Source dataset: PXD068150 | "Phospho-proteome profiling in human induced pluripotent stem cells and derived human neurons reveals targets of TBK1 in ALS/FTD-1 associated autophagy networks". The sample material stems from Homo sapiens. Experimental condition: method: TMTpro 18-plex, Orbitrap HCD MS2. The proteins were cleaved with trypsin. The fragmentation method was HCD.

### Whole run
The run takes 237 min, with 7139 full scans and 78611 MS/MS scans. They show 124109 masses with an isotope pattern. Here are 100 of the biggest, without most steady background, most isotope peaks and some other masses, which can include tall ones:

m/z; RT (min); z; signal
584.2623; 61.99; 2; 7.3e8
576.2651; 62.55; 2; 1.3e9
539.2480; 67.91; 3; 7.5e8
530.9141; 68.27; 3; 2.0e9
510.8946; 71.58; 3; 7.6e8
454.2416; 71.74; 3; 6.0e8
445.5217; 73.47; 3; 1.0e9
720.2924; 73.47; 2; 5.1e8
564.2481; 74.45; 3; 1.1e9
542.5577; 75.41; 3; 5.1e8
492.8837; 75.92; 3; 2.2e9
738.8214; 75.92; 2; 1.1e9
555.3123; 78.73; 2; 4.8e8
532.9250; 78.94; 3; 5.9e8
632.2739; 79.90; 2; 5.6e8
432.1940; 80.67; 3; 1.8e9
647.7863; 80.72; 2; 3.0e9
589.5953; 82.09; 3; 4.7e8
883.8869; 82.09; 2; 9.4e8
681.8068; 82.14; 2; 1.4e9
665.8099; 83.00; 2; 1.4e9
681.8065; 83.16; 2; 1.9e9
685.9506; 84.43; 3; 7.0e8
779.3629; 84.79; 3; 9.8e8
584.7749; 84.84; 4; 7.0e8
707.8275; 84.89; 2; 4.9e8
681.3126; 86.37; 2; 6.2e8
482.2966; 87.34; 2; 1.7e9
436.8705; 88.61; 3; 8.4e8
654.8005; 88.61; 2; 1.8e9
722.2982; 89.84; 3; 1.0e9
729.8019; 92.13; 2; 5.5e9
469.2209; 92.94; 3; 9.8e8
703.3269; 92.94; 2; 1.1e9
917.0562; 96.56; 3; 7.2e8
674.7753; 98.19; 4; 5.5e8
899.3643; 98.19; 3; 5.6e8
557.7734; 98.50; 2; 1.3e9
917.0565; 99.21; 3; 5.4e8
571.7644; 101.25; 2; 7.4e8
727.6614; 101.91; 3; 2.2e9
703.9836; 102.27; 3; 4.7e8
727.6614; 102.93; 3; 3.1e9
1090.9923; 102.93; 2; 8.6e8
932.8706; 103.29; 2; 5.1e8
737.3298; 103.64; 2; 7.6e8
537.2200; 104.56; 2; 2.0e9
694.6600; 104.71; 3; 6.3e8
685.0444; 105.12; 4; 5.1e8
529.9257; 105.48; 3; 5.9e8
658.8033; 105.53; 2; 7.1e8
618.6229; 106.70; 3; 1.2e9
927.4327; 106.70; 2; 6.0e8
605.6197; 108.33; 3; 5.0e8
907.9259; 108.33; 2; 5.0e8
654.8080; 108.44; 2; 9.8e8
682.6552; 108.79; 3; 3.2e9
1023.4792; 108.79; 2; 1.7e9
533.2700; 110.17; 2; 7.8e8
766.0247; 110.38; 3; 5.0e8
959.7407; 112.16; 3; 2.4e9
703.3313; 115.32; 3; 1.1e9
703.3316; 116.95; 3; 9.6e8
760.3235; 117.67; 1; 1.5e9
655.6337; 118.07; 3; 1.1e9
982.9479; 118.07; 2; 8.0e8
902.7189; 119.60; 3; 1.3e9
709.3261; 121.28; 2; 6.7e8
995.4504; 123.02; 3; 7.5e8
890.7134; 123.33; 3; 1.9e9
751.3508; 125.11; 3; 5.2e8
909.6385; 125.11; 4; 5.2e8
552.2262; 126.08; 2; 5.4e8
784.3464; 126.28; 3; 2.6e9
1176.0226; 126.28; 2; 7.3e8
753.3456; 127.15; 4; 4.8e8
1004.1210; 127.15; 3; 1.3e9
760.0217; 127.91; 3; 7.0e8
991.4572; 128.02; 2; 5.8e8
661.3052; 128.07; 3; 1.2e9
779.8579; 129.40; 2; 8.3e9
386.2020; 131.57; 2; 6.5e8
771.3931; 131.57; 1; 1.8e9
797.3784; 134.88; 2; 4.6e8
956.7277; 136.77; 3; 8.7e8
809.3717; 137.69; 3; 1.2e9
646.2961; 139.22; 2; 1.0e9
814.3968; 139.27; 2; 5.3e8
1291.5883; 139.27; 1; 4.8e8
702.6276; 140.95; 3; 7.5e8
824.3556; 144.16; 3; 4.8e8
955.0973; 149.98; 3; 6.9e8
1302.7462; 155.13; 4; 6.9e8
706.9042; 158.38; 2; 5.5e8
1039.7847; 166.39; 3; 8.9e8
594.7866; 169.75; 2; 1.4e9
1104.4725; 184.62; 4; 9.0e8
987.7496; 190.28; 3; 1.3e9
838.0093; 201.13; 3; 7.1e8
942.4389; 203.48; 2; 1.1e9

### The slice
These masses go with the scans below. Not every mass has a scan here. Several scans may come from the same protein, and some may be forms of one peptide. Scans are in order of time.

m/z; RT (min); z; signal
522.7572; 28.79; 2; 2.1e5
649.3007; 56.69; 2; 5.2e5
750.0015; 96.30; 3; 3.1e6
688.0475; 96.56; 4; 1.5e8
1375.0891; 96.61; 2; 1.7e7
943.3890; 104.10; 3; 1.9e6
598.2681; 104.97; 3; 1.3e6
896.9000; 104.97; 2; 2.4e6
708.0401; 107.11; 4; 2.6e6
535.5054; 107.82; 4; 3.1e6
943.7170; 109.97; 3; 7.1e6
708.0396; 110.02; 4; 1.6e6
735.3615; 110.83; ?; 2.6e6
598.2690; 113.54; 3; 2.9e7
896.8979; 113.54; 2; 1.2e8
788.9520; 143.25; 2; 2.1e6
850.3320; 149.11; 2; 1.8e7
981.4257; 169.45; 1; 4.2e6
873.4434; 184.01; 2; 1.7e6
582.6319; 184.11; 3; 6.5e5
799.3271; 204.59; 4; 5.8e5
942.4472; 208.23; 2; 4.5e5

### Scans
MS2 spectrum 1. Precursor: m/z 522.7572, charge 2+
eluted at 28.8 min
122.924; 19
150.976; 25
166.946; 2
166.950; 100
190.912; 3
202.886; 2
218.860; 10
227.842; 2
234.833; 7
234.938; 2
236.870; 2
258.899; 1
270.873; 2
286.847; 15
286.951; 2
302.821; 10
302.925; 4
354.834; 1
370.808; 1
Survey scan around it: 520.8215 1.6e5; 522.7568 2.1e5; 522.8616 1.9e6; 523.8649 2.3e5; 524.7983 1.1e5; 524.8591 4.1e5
Interpretation: no confident match

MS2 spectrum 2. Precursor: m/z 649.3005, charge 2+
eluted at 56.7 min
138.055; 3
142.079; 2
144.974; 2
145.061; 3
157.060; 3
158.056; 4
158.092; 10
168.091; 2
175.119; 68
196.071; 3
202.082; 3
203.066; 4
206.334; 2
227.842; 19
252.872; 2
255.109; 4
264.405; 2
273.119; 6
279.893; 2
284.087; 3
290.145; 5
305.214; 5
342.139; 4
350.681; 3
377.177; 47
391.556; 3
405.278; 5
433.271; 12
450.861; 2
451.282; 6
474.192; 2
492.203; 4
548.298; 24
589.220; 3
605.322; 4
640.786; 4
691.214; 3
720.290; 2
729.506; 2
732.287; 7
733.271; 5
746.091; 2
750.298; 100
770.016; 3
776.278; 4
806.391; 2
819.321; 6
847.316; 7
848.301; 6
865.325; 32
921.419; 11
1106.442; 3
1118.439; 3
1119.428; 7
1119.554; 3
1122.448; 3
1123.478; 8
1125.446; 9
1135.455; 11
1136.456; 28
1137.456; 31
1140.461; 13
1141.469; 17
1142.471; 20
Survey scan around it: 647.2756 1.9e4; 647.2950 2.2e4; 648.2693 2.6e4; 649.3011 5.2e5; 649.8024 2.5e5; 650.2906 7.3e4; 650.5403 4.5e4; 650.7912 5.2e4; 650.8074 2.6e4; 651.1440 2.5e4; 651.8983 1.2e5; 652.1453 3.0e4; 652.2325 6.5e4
Interpretation: [+304.2071]-QN[+0.9840]GSNDSDR
Est. probability: 99%
Source protein: Lamina-associated polypeptide 2, isoforms beta/gamma (TMPO, P42167)
Labelled peaks: y1 (175.12); y2 (290.15); y3 (377.18); y4 (492.20); y7 (750.30); y8 (865.33); b1 (433.27); b2 (548.30); b3 (605.32); b5 (806.39); b6 (921.42); b8 (1123.48); y1-NH3 (158.09); y2-NH3 (273.12); y4-H2O (474.19); y5-NH3 (589.22); y7-H2O (732.29); y7-NH3 (733.27); y8-H2O (847.32); y8-NH3 (848.30); b8-NH3 (1106.44); a1 (405.28); precursor-NH3++ (640.79); int(GS) (145.06); int(SN) (202.08); int(DS) (203.07); cleaved tag (305.21)

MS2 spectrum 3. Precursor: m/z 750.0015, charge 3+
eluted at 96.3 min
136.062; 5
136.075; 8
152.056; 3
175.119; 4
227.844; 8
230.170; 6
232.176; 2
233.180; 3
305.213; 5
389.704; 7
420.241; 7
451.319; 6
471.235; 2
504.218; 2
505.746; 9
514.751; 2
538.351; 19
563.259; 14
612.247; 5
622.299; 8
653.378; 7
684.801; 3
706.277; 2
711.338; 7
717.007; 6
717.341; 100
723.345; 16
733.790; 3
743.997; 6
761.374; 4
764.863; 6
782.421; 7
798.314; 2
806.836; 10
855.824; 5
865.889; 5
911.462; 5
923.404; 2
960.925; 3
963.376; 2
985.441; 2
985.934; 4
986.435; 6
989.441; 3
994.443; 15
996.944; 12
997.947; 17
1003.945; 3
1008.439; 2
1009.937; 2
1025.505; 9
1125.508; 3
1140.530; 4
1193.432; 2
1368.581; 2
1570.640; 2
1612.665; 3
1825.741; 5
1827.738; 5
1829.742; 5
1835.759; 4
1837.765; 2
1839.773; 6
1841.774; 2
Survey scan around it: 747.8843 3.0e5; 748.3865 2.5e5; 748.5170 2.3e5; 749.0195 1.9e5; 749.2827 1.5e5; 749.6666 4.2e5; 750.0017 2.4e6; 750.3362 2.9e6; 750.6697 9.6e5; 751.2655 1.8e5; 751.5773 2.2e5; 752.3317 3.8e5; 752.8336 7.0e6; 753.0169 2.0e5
Interpretation: [+304.2071]-DSDRYS[+79.9663]DNEEDSK[+304.2071]
Est. probability: 99%
Source protein: Lamina-associated polypeptide 2, isoforms beta/gamma (TMPO, P42167)
Labelled peaks: y1 (451.32); y2 (538.35); y3 (653.38); y4 (782.42); y5 (911.46); y6 (1025.51); y7 (1140.53); b1 (420.24); b3 (622.30); b4++ (389.70); b5++ (471.24); b7++ (612.25); b9++ (733.79); b10++ (798.31); b11++ (855.82); y10-H3PO4++ (764.86); y12-H3PO4++ (865.89); b4-NH3 (761.37); b6-H3PO4++ (505.75); b7-H3PO4 (1125.51); b7-H3PO4++ (563.26); b9-H3PO4++ (684.80); b11-H3PO4 (1612.67); b11-H3PO4++ (806.84); precursor-H3PO4+++ (717.34); precursor-H2O+++ (744.00); imm(Y) (136.08); cleaved tag (305.21)

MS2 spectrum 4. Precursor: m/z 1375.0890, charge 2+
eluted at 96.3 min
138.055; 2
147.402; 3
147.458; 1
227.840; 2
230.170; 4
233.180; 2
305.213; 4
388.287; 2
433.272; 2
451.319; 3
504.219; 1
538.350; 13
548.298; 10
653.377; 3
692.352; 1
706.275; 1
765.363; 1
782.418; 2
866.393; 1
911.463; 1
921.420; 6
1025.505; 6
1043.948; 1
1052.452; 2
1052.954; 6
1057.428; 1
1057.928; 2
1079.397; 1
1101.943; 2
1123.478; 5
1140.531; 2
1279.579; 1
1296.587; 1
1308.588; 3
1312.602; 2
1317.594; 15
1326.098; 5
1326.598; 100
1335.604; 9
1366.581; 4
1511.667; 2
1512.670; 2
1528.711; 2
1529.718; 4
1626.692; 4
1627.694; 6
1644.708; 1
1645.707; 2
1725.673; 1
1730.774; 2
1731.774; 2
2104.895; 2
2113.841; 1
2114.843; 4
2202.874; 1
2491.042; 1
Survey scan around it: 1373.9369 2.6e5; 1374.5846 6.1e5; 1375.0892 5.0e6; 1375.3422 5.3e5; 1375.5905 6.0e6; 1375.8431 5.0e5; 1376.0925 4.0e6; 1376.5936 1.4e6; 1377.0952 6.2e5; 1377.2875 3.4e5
Against scan 3, the neutral mass is about 501.18 Da heavier. The peaks in common include that scan's y1, y2, y3, y4, y5, y6 and y7. Shifted by that mass: that scan's b1 to 921.42 (b6 here), b3 to 1123.48 (b8 here).
Interpretation: [+304.2071]-QN[+0.9840]GSNDSDRY[+79.9663]SDNEEDSK[+304.2071]
Est. probability: 90%
Source protein: Lamina-associated polypeptide 2, isoforms beta/gamma (TMPO, P42167)
Labelled peaks: y1 (451.32); y2 (538.35); y3 (653.38); y4 (782.42); y5 (911.46); y6 (1025.51); y7 (1140.53); y10 (1626.69); b1 (433.27); b2 (548.30); b4 (692.35); b6 (921.42); b8 (1123.48); b9 (1279.58); precursor-H3PO4++ (1326.10); precursor-NH3++ (1366.58); cleaved tag (305.21); y10 isotope (1627.69)

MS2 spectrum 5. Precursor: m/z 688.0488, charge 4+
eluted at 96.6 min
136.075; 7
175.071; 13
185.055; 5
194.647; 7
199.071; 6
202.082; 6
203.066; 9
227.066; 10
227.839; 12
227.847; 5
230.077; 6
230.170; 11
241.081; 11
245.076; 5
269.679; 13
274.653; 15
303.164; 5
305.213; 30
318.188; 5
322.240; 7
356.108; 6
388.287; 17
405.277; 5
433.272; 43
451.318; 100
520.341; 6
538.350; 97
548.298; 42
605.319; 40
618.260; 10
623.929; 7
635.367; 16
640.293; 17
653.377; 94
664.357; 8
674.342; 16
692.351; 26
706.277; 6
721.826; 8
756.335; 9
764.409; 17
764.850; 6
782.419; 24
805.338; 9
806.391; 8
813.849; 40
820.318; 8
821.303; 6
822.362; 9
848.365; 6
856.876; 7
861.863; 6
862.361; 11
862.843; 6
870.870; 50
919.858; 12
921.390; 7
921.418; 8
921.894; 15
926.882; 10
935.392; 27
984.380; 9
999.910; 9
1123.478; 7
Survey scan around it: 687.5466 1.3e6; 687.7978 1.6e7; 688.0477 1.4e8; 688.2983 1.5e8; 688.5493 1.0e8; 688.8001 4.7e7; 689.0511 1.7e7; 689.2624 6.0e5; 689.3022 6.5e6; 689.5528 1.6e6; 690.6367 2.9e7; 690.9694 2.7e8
Same neutral mass as scan 4, at another charge and at about the same time. The peaks in common include scan 4's b2, b4, b6, b8, y1, y2, y3 and y4.
Interpretation: [+304.2071]-QN[+0.9840]GSNDSDRY[+79.9663]SDNEEDSK[+304.2071]
Est. probability: 85%
Close rivals: another sequence or form, probability 15%
Source protein: Lamina-associated polypeptide 2, isoforms beta/gamma (TMPO, P42167)
Labelled peaks: y1 (451.32); y2 (538.35); y2++ (269.68); y3 (653.38); y4 (782.42); y10++ (813.85); b1 (433.27); b2 (548.30); b3 (605.32); b4 (692.35); b5 (806.39); b6 (921.42); b8 (1123.48); b9++ (640.29); b12++ (862.84); b13++ (919.86); b14++ (984.38); y2-H2O (520.34); y3-H2O (635.37); y3-H2O++ (318.19); y4-H2O (764.41); y11-H2O++ (862.36); b4-H2O (674.34); a1 (405.28); a4 (664.36); int(DS-CO) (175.07); int(DS-H2O) (185.06); int(SN) (202.08); int(DS) (203.07); int(ED-H2O) (227.07); int(ND) (230.08); int(ED) (245.08); imm(Y) (136.08); cleaved tag (305.21)

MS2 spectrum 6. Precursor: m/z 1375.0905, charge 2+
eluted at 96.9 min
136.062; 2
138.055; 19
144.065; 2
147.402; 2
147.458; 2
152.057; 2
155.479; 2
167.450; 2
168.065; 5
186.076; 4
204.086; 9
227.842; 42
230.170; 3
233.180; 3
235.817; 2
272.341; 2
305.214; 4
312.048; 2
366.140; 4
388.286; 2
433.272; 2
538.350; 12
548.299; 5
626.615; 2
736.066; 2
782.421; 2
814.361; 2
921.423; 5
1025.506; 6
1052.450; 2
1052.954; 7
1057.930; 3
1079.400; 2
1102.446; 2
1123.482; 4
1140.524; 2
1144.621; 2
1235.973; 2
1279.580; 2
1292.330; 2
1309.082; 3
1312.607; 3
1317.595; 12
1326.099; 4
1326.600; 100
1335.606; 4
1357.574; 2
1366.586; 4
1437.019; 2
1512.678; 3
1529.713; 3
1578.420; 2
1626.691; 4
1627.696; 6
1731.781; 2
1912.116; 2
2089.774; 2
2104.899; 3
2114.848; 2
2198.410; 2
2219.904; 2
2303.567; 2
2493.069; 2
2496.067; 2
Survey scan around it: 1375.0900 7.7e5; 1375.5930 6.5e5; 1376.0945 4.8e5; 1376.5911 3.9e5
Same neutral mass as scan 5, in a different charge state and at about the same time. Recurring here: that scan's b1, b2, b6, b8, y2 and y4.
Interpretation: [+304.2071]-QN[+0.9840]GSNDSDRY[+79.9663]SDNEEDSK[+304.2071]
Est. probability: 60%
Close rivals: another sequence or form, probability 40%
Source protein: Lamina-associated polypeptide 2, isoforms beta/gamma (TMPO, P42167), if the peptide is right
Labelled peaks: y2 (538.35); y4 (782.42); y6 (1025.51); y7 (1140.52); y10 (1626.69); b1 (433.27); b2 (548.30); b6 (921.42); b8 (1123.48); b9 (1279.58); precursor-H3PO4++ (1326.10); precursor-NH3++ (1366.59); cleaved tag (305.21); y10 isotope (1627.70)

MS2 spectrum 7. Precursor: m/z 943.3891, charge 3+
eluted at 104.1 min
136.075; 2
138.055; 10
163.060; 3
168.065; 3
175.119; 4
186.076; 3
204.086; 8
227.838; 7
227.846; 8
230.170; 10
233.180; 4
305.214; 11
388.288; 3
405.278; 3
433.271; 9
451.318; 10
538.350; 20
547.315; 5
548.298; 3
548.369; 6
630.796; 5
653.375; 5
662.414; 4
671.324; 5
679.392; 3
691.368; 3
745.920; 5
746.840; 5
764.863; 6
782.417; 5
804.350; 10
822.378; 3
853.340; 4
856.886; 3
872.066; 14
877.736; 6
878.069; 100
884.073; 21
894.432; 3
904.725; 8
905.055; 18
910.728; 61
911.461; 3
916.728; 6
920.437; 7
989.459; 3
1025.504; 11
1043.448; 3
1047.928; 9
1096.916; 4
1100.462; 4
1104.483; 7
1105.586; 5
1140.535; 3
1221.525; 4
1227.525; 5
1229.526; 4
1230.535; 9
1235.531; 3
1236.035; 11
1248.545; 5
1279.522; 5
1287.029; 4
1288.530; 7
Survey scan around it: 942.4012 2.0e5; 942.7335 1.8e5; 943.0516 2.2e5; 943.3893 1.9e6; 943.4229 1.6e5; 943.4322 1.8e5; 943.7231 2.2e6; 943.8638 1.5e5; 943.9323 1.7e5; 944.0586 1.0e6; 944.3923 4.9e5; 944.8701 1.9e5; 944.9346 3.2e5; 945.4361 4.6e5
Against scan 5, this peptide measures about 78.98 Da heavier. Shared peaks include that scan's b1, y1, y2, y3 and y4.
Interpretation: [+304.2071]-QNGSNDS[+79.9663]DRYS[+79.9663]DNEEDSK[+304.2071]
Est. probability: 95%
Source protein: Lamina-associated polypeptide 2, isoforms beta/gamma (TMPO, P42167)
Labelled peaks: y1 (451.32); y2 (538.35); y3 (653.38); y4 (782.42); y5 (911.46); y6 (1025.50); y7 (1140.54); b1 (433.27); b2 (547.32); b4 (691.37); b6 (920.44); y5-NH3 (894.43); y10-H3PO4++ (764.86); y11-H3PO4++ (822.38); b7-H3PO4 (989.46); b8-H3PO4 (1104.48); b9-H3PO4++ (630.80); b12-H3PO4++ (853.34); b16-H3PO4++ (1096.92); a1 (405.28); precursor-H3PO4+++ (910.73); imm(Y) (136.08); cleaved tag (305.21)

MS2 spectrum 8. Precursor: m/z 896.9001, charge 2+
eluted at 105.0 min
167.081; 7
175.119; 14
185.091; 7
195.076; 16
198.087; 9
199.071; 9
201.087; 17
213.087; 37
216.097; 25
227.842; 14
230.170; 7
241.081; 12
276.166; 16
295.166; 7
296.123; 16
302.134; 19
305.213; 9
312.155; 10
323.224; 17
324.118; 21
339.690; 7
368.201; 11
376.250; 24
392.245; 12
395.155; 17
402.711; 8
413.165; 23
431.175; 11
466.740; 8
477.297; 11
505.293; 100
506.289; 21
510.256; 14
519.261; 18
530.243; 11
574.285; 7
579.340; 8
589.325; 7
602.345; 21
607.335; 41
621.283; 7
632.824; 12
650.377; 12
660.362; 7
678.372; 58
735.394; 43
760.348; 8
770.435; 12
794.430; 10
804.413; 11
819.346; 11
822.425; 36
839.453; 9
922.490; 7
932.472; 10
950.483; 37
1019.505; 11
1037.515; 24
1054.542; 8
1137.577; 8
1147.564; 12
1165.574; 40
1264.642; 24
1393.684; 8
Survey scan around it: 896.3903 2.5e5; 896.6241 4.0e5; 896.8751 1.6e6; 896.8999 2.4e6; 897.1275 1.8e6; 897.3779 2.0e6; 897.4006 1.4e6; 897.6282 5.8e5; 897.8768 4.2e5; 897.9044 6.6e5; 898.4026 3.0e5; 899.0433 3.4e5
Interpretation: [+304.2071]-SNTAGSQSQVET[+79.9663]EA
Est. probability: 99%
Source protein: Peptidyl-prolyl cis-trans isomerase FKBP4 (FKBP4, Q02790)
Labelled peaks: b1 (392.25); b2 (506.29); b3 (607.34); b4 (678.37); b5 (735.39); b6 (822.43); b7 (950.48); b8 (1037.52); b9 (1165.57); b10 (1264.64); b11 (1393.68); y2-H2O (201.09); y3-H3PO4 (302.13); y4-H3PO4 (431.18); y5-H3PO4 (530.24); b3-H2O (589.33); b4-H2O (660.36); b6-H2O (804.41); b7-H2O (932.47); b8-H2O (1019.51); b9-H2O (1147.56); a3 (579.34); a4 (650.38); a6 (794.43); a7 (922.49); a9 (1137.58); int(NT-H2O) (198.09); int(NT) (216.10); cleaved tag (305.21)

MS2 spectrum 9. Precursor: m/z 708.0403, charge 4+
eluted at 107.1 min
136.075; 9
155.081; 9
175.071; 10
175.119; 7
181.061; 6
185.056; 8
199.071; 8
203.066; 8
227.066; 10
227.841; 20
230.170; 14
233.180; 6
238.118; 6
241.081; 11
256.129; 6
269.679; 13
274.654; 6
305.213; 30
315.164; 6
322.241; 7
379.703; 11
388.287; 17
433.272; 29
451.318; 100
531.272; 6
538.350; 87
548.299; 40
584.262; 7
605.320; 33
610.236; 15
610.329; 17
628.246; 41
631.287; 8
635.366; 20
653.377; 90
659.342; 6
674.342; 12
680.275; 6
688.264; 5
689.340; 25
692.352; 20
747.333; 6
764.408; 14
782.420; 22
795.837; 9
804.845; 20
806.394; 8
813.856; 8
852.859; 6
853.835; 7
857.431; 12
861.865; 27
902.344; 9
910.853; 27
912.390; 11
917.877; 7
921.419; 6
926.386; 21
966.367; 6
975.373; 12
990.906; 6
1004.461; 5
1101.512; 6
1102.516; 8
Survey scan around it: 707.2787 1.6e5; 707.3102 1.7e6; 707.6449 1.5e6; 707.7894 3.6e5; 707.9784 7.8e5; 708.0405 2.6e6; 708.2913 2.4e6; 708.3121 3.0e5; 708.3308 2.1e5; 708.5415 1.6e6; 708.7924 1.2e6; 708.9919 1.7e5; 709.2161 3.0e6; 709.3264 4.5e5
Compared with scan 5, the neutral mass is about 79.97 Da heavier. The peaks in common include that scan's b2, b3, y1, y2, y2++, y3, y4 and y10++. Shifted by that mass, divided by the ion's charge: that scan's b9++ to 680.28.
Interpretation: [+304.2071]-QN[+0.9840]GS[+79.9663]NDSDRY[+79.9663]SDNEEDSK[+304.2071]
Est. probability: 80%
Close rivals: another sequence or form, probability 20%
Source protein: Lamina-associated polypeptide 2, isoforms beta/gamma (TMPO, P42167), if the peptide is right
Labelled peaks: y1 (451.32); y2 (538.35); y2++ (269.68); y3 (653.38); y4 (782.42); y10++ (813.86); b1 (433.27); b2 (548.30); b3 (605.32); b9++ (680.28); y3-H2O (635.37); y4-H2O (764.41); y10-H2O++ (804.85); b2-NH3 (531.27); b4-H3PO4 (674.34); b9-H3PO4++ (631.29); b12-H3PO4++ (853.84); b13-H3PO4++ (910.85); b14-H3PO4++ (975.37); int(DS-CO) (175.07); int(DS-H2O) (185.06); int(DS) (203.07); imm(Y) (136.08); cleaved tag (305.21)

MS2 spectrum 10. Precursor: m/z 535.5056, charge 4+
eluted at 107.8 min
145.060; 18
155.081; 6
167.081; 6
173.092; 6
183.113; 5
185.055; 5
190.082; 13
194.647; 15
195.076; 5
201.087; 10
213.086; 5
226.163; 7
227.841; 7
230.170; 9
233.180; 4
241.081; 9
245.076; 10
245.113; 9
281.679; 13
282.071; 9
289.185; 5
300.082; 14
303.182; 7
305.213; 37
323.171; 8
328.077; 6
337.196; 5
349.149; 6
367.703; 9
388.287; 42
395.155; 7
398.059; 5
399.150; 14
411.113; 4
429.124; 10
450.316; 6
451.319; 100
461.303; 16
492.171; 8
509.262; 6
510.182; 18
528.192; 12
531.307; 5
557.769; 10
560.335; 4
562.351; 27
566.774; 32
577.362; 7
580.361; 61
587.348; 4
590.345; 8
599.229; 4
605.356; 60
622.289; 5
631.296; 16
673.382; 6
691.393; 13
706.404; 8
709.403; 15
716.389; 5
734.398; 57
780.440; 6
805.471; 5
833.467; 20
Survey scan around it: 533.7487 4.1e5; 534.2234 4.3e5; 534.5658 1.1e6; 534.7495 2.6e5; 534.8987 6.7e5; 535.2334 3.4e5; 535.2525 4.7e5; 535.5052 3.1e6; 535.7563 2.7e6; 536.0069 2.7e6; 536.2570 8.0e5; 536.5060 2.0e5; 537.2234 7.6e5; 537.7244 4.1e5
Interpretation: no confident match

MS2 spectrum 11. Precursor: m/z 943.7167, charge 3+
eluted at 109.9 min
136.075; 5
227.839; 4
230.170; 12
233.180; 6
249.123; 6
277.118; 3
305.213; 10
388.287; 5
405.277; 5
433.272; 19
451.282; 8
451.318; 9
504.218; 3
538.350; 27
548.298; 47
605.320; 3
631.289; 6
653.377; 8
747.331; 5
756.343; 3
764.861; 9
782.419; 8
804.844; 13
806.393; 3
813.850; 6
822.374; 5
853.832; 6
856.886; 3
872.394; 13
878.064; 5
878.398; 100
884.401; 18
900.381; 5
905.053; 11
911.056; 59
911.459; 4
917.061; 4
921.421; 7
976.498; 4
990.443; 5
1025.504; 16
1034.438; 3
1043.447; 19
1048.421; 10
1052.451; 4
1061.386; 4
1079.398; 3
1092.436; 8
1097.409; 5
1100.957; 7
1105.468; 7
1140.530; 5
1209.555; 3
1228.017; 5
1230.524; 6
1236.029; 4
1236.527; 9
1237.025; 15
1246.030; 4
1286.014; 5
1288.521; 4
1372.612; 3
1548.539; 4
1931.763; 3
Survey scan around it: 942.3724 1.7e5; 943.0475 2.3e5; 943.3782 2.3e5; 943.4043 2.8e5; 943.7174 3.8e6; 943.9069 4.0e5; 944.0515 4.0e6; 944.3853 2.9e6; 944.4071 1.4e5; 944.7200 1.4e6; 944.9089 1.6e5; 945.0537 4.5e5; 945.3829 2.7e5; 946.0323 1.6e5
Relative to scan 5, this peptide measures about 79.96 Da heavier. The peaks in common include that scan's b1, b2, b3, y1, y2, y3, y4 and y10++.
Interpretation: [+304.2071]-QN[+0.9840]GS[+79.9663]NDSDRYS[+79.9663]DNEEDSK[+304.2071]
Est. probability: 90%
Source protein: Lamina-associated polypeptide 2, isoforms beta/gamma (TMPO, P42167)
Labelled peaks: y1 (451.32); y2 (538.35); y3 (653.38); y4 (782.42); y5 (911.46); y6 (1025.50); y7 (1140.53); y10++ (813.85); b1 (433.27); b2 (548.30); b3 (605.32); y8-H3PO4 (1209.56); y9-H3PO4 (1372.61); y10-H3PO4++ (764.86); y10-H2O++ (804.84); y11-H3PO4++ (822.37); y16-H3PO4++ (1092.44); b7-H3PO4 (990.44); b8-H3PO4 (1105.47); b9-H3PO4++ (631.29); b12-H3PO4++ (853.83); b16-H3PO4++ (1097.41); a1 (405.28); precursor-H3PO4+++ (911.06); imm(Y) (136.08); cleaved tag (305.21)

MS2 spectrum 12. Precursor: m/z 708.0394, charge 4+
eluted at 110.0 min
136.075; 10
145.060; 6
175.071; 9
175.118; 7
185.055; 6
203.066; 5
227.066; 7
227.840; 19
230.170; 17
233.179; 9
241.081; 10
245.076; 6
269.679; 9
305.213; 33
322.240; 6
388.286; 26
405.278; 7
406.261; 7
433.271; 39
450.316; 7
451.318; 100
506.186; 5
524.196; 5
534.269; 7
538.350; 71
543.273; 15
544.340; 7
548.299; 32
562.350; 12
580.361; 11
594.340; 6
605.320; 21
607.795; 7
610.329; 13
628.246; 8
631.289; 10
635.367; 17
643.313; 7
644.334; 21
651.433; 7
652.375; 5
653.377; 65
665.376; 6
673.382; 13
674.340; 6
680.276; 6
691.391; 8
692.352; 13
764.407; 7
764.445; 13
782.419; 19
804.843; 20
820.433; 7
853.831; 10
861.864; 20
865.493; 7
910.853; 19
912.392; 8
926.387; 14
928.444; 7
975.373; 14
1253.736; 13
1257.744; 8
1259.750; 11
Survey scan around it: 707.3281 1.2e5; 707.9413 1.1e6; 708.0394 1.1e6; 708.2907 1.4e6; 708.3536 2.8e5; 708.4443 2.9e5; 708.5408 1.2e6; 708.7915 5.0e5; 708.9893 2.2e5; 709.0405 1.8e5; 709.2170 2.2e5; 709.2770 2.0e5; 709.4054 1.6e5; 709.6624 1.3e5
The same neutral mass as scan 11, in a different charge state and at about the same time. A modification may sit on another residue here, which would move the fragments between the two sites. Recurring here: that scan's b1, b2, b3, y1, y2, y3 and y4.
Interpretation: [+304.2071]-QN[+0.9840]GSNDSDRY[+79.9663]S[+79.9663]DNEEDSK[+304.2071]
Est. probability: 65%
Close rivals: another sequence or form, probability 35%
Source protein: Lamina-associated polypeptide 2, isoforms beta/gamma (TMPO, P42167), if the peptide is right
Labelled peaks: y1 (451.32); y2 (538.35); y2++ (269.68); y3 (653.38); y4 (782.42); y10++ (853.83); b1 (433.27); b2 (548.30); b3 (605.32); b4 (692.35); y3-H2O (635.37); y4-H2O (764.41); y10-H3PO4++ (804.84); b4-H2O (674.34); b9-H2O++ (631.29); b13-H3PO4++ (910.85); b14-H3PO4++ (975.37); a1 (405.28); int(GS) (145.06); int(DS-CO) (175.07); int(DS-H2O) (185.06); int(DS) (203.07); int(ED-H2O) (227.07); int(ED) (245.08); imm(Y) (136.08); cleaved tag (305.21)

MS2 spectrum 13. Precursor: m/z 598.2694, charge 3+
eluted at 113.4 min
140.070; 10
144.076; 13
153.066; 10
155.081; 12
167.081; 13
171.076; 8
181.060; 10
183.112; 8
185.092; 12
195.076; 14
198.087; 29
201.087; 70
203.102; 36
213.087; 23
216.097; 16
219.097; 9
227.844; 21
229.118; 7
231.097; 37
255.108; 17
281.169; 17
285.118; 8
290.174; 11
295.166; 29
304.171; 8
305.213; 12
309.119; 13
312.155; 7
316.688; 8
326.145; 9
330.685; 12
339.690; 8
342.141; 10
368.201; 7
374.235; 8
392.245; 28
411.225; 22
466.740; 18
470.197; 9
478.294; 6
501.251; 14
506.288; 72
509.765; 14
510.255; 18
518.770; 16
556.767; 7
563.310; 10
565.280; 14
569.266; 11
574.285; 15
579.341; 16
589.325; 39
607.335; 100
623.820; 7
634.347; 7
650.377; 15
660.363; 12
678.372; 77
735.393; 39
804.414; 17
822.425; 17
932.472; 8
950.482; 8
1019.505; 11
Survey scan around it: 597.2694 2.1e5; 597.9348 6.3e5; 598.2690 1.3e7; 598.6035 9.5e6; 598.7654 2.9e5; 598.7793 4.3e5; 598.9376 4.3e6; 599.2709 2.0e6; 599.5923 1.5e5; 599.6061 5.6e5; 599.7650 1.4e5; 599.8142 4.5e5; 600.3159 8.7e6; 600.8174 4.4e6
The same neutral mass as scan 8, at another charge, but 8 min later. A modification may sit on another residue here, which would move the fragments between the two sites. Recurring here: that scan's b1, b2, b3, b4, b5, b6 and b7.
Interpretation: [+304.2071]-SNTAGSQS[+79.9663]QVETEA
Est. probability: 98%
Source protein: Peptidyl-prolyl cis-trans isomerase FKBP4 (FKBP4, Q02790)
Labelled peaks: y2 (219.10); b1 (392.25); b2 (506.29); b3 (607.34); b4 (678.37); b5 (735.39); b6 (822.43); b7 (950.48); y2-H2O (201.09); b3-H2O (589.33); b4-H2O (660.36); b6-H2O (804.41); b7-H2O (932.47); b8-H3PO4 (1019.51); a2 (478.29); a3 (579.34); a4 (650.38); int(NT-H2O) (198.09); int(ET-CO) (203.10); int(ET-H2O) (213.09); int(NT) (216.10); int(VE) (229.12); int(ET) (231.10); cleaved tag (305.21)

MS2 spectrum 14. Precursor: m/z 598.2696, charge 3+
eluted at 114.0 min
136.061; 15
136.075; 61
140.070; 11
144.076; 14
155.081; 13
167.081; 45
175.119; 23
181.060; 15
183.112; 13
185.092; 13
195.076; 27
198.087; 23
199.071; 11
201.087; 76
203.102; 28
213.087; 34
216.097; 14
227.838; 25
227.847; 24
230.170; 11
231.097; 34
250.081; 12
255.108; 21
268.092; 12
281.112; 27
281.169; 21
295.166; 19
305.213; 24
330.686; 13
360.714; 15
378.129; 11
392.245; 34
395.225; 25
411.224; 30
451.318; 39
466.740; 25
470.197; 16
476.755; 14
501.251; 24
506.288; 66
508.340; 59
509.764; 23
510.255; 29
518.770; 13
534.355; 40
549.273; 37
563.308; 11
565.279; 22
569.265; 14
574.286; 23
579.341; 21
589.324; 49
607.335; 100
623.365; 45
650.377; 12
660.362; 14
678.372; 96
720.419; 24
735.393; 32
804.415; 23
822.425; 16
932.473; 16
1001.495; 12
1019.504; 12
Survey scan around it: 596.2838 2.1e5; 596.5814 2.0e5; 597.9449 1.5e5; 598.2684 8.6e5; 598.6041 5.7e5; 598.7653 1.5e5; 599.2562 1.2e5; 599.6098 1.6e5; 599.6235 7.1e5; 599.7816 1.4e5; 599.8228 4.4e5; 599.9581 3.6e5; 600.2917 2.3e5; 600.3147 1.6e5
The same precursor as scan 13. The peaks in common include that scan's b1, b2, b3, b4, b5 and b6.
Interpretation: [+304.2071]-SNTAGSQS[+79.9663]QVETEA
Est. probability: 55%
Close rivals: [+304.2071]-SNTAGS[+79.9663]QSQVETEA, probability 45%
The peaks do not settle the modification site.
Source protein: Peptidyl-prolyl cis-trans isomerase FKBP4 (FKBP4, Q02790)
Labelled peaks for the leading candidate: b1 (392.25); b2 (506.29); b3 (607.34); b4 (678.37); b5 (735.39); b6 (822.43); y2-H2O (201.09); b3-H2O (589.32); b4-H2O (660.36); b6-H2O (804.42); b7-H2O (932.47); b8-H3PO4 (1019.50); a3 (579.34); a4 (650.38); int(AGS-H2O) (198.09); int(AGS) (216.10); cleaved tag (305.21)

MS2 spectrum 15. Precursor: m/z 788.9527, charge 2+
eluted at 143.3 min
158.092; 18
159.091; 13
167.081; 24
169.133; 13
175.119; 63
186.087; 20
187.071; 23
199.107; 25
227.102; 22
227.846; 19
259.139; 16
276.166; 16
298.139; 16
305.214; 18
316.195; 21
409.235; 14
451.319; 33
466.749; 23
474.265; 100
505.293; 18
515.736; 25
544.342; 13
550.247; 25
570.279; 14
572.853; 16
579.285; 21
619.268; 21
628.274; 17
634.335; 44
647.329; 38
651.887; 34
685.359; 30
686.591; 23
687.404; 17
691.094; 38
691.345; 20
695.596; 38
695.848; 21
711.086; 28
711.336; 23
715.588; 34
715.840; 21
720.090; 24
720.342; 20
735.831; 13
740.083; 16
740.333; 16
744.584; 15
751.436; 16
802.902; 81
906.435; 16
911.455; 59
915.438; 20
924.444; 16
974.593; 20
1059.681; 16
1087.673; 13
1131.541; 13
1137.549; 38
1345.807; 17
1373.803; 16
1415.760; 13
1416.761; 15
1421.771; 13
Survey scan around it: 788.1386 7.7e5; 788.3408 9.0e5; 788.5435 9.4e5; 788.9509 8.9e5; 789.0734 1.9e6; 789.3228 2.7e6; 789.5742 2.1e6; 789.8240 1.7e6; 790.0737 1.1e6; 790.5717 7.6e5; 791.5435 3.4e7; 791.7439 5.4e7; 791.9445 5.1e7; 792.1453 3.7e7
Interpretation: [+304.2071]-RLSELALGTGAQG
Est. probability: 90%
Source protein: [F-actin]-monooxygenase MICAL1 (MICAL1, Q8TDZ2)
Labelled peaks: b6 (974.59); b7 (1087.67); b7++ (544.34); b8++ (572.85); b10++ (651.89); b11 (1373.80); b11++ (687.40); b12++ (751.44); y2-H2O (186.09); y2-NH3 (187.07); a7 (1059.68); a11 (1345.81); cleaved tag (305.21)

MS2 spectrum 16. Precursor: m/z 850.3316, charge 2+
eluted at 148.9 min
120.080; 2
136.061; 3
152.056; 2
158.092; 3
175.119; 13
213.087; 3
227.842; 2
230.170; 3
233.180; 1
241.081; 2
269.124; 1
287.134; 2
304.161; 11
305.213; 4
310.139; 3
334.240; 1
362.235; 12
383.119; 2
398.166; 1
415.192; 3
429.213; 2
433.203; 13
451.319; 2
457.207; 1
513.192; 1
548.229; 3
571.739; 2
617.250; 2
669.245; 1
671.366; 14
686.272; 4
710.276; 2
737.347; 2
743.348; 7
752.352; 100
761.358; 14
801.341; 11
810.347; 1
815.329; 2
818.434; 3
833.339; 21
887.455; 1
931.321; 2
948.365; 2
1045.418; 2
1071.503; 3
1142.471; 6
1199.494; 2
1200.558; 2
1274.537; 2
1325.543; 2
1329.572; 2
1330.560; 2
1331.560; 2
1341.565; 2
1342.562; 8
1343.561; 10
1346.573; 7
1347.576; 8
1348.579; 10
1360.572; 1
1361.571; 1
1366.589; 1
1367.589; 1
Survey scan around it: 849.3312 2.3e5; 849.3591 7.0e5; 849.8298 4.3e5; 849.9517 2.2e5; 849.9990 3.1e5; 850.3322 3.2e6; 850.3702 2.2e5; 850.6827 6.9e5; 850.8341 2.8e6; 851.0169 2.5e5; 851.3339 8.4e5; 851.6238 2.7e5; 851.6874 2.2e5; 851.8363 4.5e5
Interpretation: [+304.2071]-GPPDFS[+79.9663]S[+79.9663]DEER
Est. probability: 99%
Source protein: Lamina-associated polypeptide 2, isoforms beta/gamma (TMPO, P42167)
Labelled peaks: y1 (175.12); y2 (304.16); y3 (433.20); y4 (548.23); b1 (362.24); b4 (671.37); b5 (818.43); y1-NH3 (158.09); y2-NH3 (287.13); y3-H2O (415.19); y5-H3PO4 (617.25); y7-H3PO4 (931.32); b6-H3PO4 (887.46); a1 (334.24); precursor-H3PO4++ (801.34); int(PPD) (310.14); int(PPDF) (457.21); imm(F) (120.08); cleaved tag (305.21)

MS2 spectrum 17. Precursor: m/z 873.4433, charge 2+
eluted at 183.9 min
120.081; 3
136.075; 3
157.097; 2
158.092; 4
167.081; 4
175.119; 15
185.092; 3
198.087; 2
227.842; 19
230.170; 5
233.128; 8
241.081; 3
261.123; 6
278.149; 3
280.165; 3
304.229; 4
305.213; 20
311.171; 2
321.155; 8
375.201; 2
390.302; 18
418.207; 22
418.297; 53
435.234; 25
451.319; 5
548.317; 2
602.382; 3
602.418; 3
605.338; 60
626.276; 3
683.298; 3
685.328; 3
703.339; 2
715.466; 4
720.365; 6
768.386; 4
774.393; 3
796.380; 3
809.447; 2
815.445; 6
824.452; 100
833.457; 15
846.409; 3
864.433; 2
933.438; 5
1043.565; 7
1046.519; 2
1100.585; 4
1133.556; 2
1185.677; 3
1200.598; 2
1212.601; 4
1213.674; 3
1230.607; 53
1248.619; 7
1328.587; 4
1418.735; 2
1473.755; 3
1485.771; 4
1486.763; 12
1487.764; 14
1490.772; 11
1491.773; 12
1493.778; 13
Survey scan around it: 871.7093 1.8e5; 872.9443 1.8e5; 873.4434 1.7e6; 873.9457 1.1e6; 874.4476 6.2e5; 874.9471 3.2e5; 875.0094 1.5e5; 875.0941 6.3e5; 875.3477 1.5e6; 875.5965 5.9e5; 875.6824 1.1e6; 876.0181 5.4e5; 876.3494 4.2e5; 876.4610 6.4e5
Interpretation: [+304.2071]-LPSLS[+79.9663]GSDGIPYR
Est. probability: 80%
Close rivals: [+304.2071]-LPSLSGS[+79.9663]DGIPYR, probability 20%
The peaks do not settle the modification site.
Source protein: Ephrin type-A receptor 1 (EPHA1, P21709)
Labelled peaks for the leading candidate: y1 (175.12); y3 (435.23); y4 (548.32); y5 (605.34); y6 (720.37); y12 (1328.59); b1 (418.30); b3 (602.38); b4 (715.47); y1-NH3 (158.09); y2-NH3 (321.16); y3-NH3 (418.21); y6-NH3 (703.34); y8-H2O (846.41); y9-H3PO4 (933.44); y10-H3PO4 (1046.52); y11-H3PO4 (1133.56); y12-H3PO4 (1230.61); b8-H3PO4 (1043.57); b9-H3PO4 (1100.59); b10-H3PO4 (1213.67); a1 (390.30); precursor-H3PO4++ (824.45); int(PS-CO) (157.10); int(PS-H2O) (167.08); int(PS) (185.09); int(PY-CO) (233.13); int(PY) (261.12); imm(Y) (136.08); cleaved tag (305.21)

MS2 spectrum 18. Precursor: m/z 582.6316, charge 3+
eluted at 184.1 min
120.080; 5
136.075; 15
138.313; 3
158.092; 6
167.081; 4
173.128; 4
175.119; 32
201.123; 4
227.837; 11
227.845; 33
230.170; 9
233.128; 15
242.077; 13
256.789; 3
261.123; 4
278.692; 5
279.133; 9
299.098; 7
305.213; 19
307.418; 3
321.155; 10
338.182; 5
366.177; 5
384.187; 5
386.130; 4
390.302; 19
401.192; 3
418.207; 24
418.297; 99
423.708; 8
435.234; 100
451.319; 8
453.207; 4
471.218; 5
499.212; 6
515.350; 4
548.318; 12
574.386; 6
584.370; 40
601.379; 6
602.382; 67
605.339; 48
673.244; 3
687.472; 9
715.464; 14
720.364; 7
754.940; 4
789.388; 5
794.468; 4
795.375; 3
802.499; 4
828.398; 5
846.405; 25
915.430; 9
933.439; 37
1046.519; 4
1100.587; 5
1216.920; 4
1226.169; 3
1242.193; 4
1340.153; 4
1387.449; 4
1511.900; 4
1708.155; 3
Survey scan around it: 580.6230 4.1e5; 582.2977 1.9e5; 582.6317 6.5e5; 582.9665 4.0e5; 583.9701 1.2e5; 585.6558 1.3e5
Interpretation: [+304.2071]-LPSLSGS[+79.9663]DGIPYR
Est. probability: 99%
Source protein: Ephrin type-A receptor 1 (EPHA1, P21709)
Labelled peaks: y1 (175.12); y2 (338.18); y3 (435.23); y4 (548.32); y5 (605.34); y6 (720.36); b1 (418.30); b2 (515.35); b3 (602.38); b4 (715.46); b5 (802.50); y1-NH3 (158.09); y2-NH3 (321.16); y3-NH3 (418.21); y7-H3PO4 (789.39); y8-H3PO4 (846.41); y8-H3PO4++ (423.71); y9-H3PO4 (933.44); y10-H3PO4 (1046.52); b3-H2O (584.37); b9-H3PO4 (1100.59); a1 (390.30); a3 (574.39); a4 (687.47); int(SL-CO) (173.13); int(SL) (201.12); int(PY-CO) (233.13); int(PY) (261.12); imm(Y) (136.08); cleaved tag (305.21)

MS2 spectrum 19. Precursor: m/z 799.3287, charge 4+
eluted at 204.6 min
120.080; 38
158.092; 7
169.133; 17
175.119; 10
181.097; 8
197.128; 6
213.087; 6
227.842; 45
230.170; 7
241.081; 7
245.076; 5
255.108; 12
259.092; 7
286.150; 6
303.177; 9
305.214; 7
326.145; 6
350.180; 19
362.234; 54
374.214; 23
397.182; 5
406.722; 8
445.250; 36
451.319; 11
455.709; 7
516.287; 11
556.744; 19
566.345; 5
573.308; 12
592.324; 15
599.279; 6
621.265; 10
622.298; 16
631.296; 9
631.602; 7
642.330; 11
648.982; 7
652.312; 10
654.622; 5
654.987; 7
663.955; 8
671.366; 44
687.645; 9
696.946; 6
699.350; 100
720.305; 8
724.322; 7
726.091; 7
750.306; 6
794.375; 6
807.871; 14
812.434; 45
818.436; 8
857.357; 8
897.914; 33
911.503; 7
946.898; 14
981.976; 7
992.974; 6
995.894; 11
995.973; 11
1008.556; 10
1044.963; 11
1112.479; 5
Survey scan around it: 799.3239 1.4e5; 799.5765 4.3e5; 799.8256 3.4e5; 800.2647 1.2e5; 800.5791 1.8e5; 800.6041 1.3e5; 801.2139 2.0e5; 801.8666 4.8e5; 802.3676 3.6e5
Against scan 16, the neutral mass is about 1494.64 Da heavier. Recurring here: that scan's b1, b4, b5 and y1.
Interpretation: [+304.2071]-GPPDFS[+79.9663]S[+79.9663]DEEREPT[+79.9663]PVLGS[+79.9663]GAAAAGR
Est. probability: 90%
Source protein: Lamina-associated polypeptide 2, isoforms beta/gamma (TMPO, P42167)
Labelled peaks: y1 (175.12); y3 (303.18); y4 (374.21); y5 (445.25); y6 (516.29); y7 (573.31); y10++ (455.71); b1 (362.23); b4 (671.37); b5 (818.44); y1-NH3 (158.09); y3-NH3 (286.15); y8-H3PO4 (642.33); y9-H3PO4 (699.35); y9-H3PO4++ (350.18); y10-H3PO4 (812.43); y10-H3PO4++ (406.72); y11-H3PO4 (911.50); y12-H3PO4 (1008.56); b14-H3PO4++ (995.89); int(PV-CO) (169.13); int(PV) (197.13); int(PD) (213.09); int(EE-H2O) (241.08); int(DE) (245.08); int(EE) (259.09); imm(F) (120.08); cleaved tag (305.21)

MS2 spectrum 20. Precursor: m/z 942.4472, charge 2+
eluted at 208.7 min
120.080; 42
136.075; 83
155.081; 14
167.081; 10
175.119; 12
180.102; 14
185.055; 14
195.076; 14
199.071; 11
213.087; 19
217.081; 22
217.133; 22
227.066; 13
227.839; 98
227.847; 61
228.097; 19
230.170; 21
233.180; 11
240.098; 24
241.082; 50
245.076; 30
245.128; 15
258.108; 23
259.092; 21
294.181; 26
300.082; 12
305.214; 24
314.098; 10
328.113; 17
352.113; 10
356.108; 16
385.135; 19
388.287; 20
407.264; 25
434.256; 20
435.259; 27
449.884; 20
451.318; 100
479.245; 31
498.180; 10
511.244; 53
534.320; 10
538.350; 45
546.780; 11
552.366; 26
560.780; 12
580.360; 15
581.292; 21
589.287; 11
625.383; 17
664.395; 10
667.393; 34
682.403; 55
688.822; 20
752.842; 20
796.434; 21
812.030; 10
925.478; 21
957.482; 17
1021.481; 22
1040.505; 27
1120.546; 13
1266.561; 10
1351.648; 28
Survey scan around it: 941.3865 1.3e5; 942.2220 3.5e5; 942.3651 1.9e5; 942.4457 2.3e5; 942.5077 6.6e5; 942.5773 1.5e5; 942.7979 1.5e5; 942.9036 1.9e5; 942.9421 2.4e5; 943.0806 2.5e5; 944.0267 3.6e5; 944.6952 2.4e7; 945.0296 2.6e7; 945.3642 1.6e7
Interpretation: no peptide assigned

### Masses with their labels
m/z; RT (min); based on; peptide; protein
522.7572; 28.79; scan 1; no label; -
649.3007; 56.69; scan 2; [+304.2071]-QN[+0.9840]GSNDSDR; TMPO
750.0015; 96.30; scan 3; [+304.2071]-DSDRYS[+79.9663]DNEEDSK[+304.2071]; TMPO
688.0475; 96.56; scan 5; [+304.2071]-QN[+0.9840]GSNDSDRY[+79.9663]SDNEEDSK[+304.2071]; TMPO
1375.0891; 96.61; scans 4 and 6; [+304.2071]-QN[+0.9840]GSNDSDRY[+79.9663]SDNEEDSK[+304.2071]; TMPO
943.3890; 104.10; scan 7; [+304.2071]-QNGSNDS[+79.9663]DRYS[+79.9663]DNEEDSK[+304.2071]; TMPO
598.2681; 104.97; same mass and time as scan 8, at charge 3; [+304.2071]-SNTAGSQSQVET[+79.9663]EA; FKBP4
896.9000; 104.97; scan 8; [+304.2071]-SNTAGSQSQVET[+79.9663]EA; FKBP4
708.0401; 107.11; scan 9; [+304.2071]-QN[+0.9840]GS[+79.9663]NDSDRY[+79.9663]SDNEEDSK[+304.2071] (uncertain); TMPO, if the peptide is right
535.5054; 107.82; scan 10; no label; -
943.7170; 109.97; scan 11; [+304.2071]-QN[+0.9840]GS[+79.9663]NDSDRYS[+79.9663]DNEEDSK[+304.2071]; TMPO
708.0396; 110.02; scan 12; [+304.2071]-QN[+0.9840]GSNDSDRY[+79.9663]S[+79.9663]DNEEDSK[+304.2071] (uncertain); TMPO, if the peptide is right
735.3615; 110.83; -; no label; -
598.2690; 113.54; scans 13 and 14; [+304.2071]-SNTAGSQS[+79.9663]QVETEA; FKBP4
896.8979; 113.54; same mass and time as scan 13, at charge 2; [+304.2071]-SNTAGSQS[+79.9663]QVETEA; FKBP4
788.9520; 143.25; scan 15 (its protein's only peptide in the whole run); [+304.2071]-RLSELALGTGAQG; MICAL1 (rests on one peptide)
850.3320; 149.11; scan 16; [+304.2071]-GPPDFS[+79.9663]S[+79.9663]DEER; TMPO
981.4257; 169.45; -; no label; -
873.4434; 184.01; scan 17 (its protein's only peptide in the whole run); [+304.2071]-LPSLS[+79.9663]GSDGIPYR (site uncertain); EPHA1 (rests on one peptide)
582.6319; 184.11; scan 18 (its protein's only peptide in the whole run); [+304.2071]-LPSLSGS[+79.9663]DGIPYR; EPHA1 (rests on one peptide)
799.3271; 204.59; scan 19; [+304.2071]-GPPDFS[+79.9663]S[+79.9663]DEEREPT[+79.9663]PVLGS[+79.9663]GAAAAGR; TMPO
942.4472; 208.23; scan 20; no label; -

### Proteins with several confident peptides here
- Scans 2, 3, 4, 5, 7, 11, 16 and 19: 5 peptides of Lamina-associated polypeptide 2, isoforms beta/gamma (TMPO, P42167). These scans cover residues 61-86 and 174-191 of its 454 residues. Scans 6, 9 and 12 may belong here too.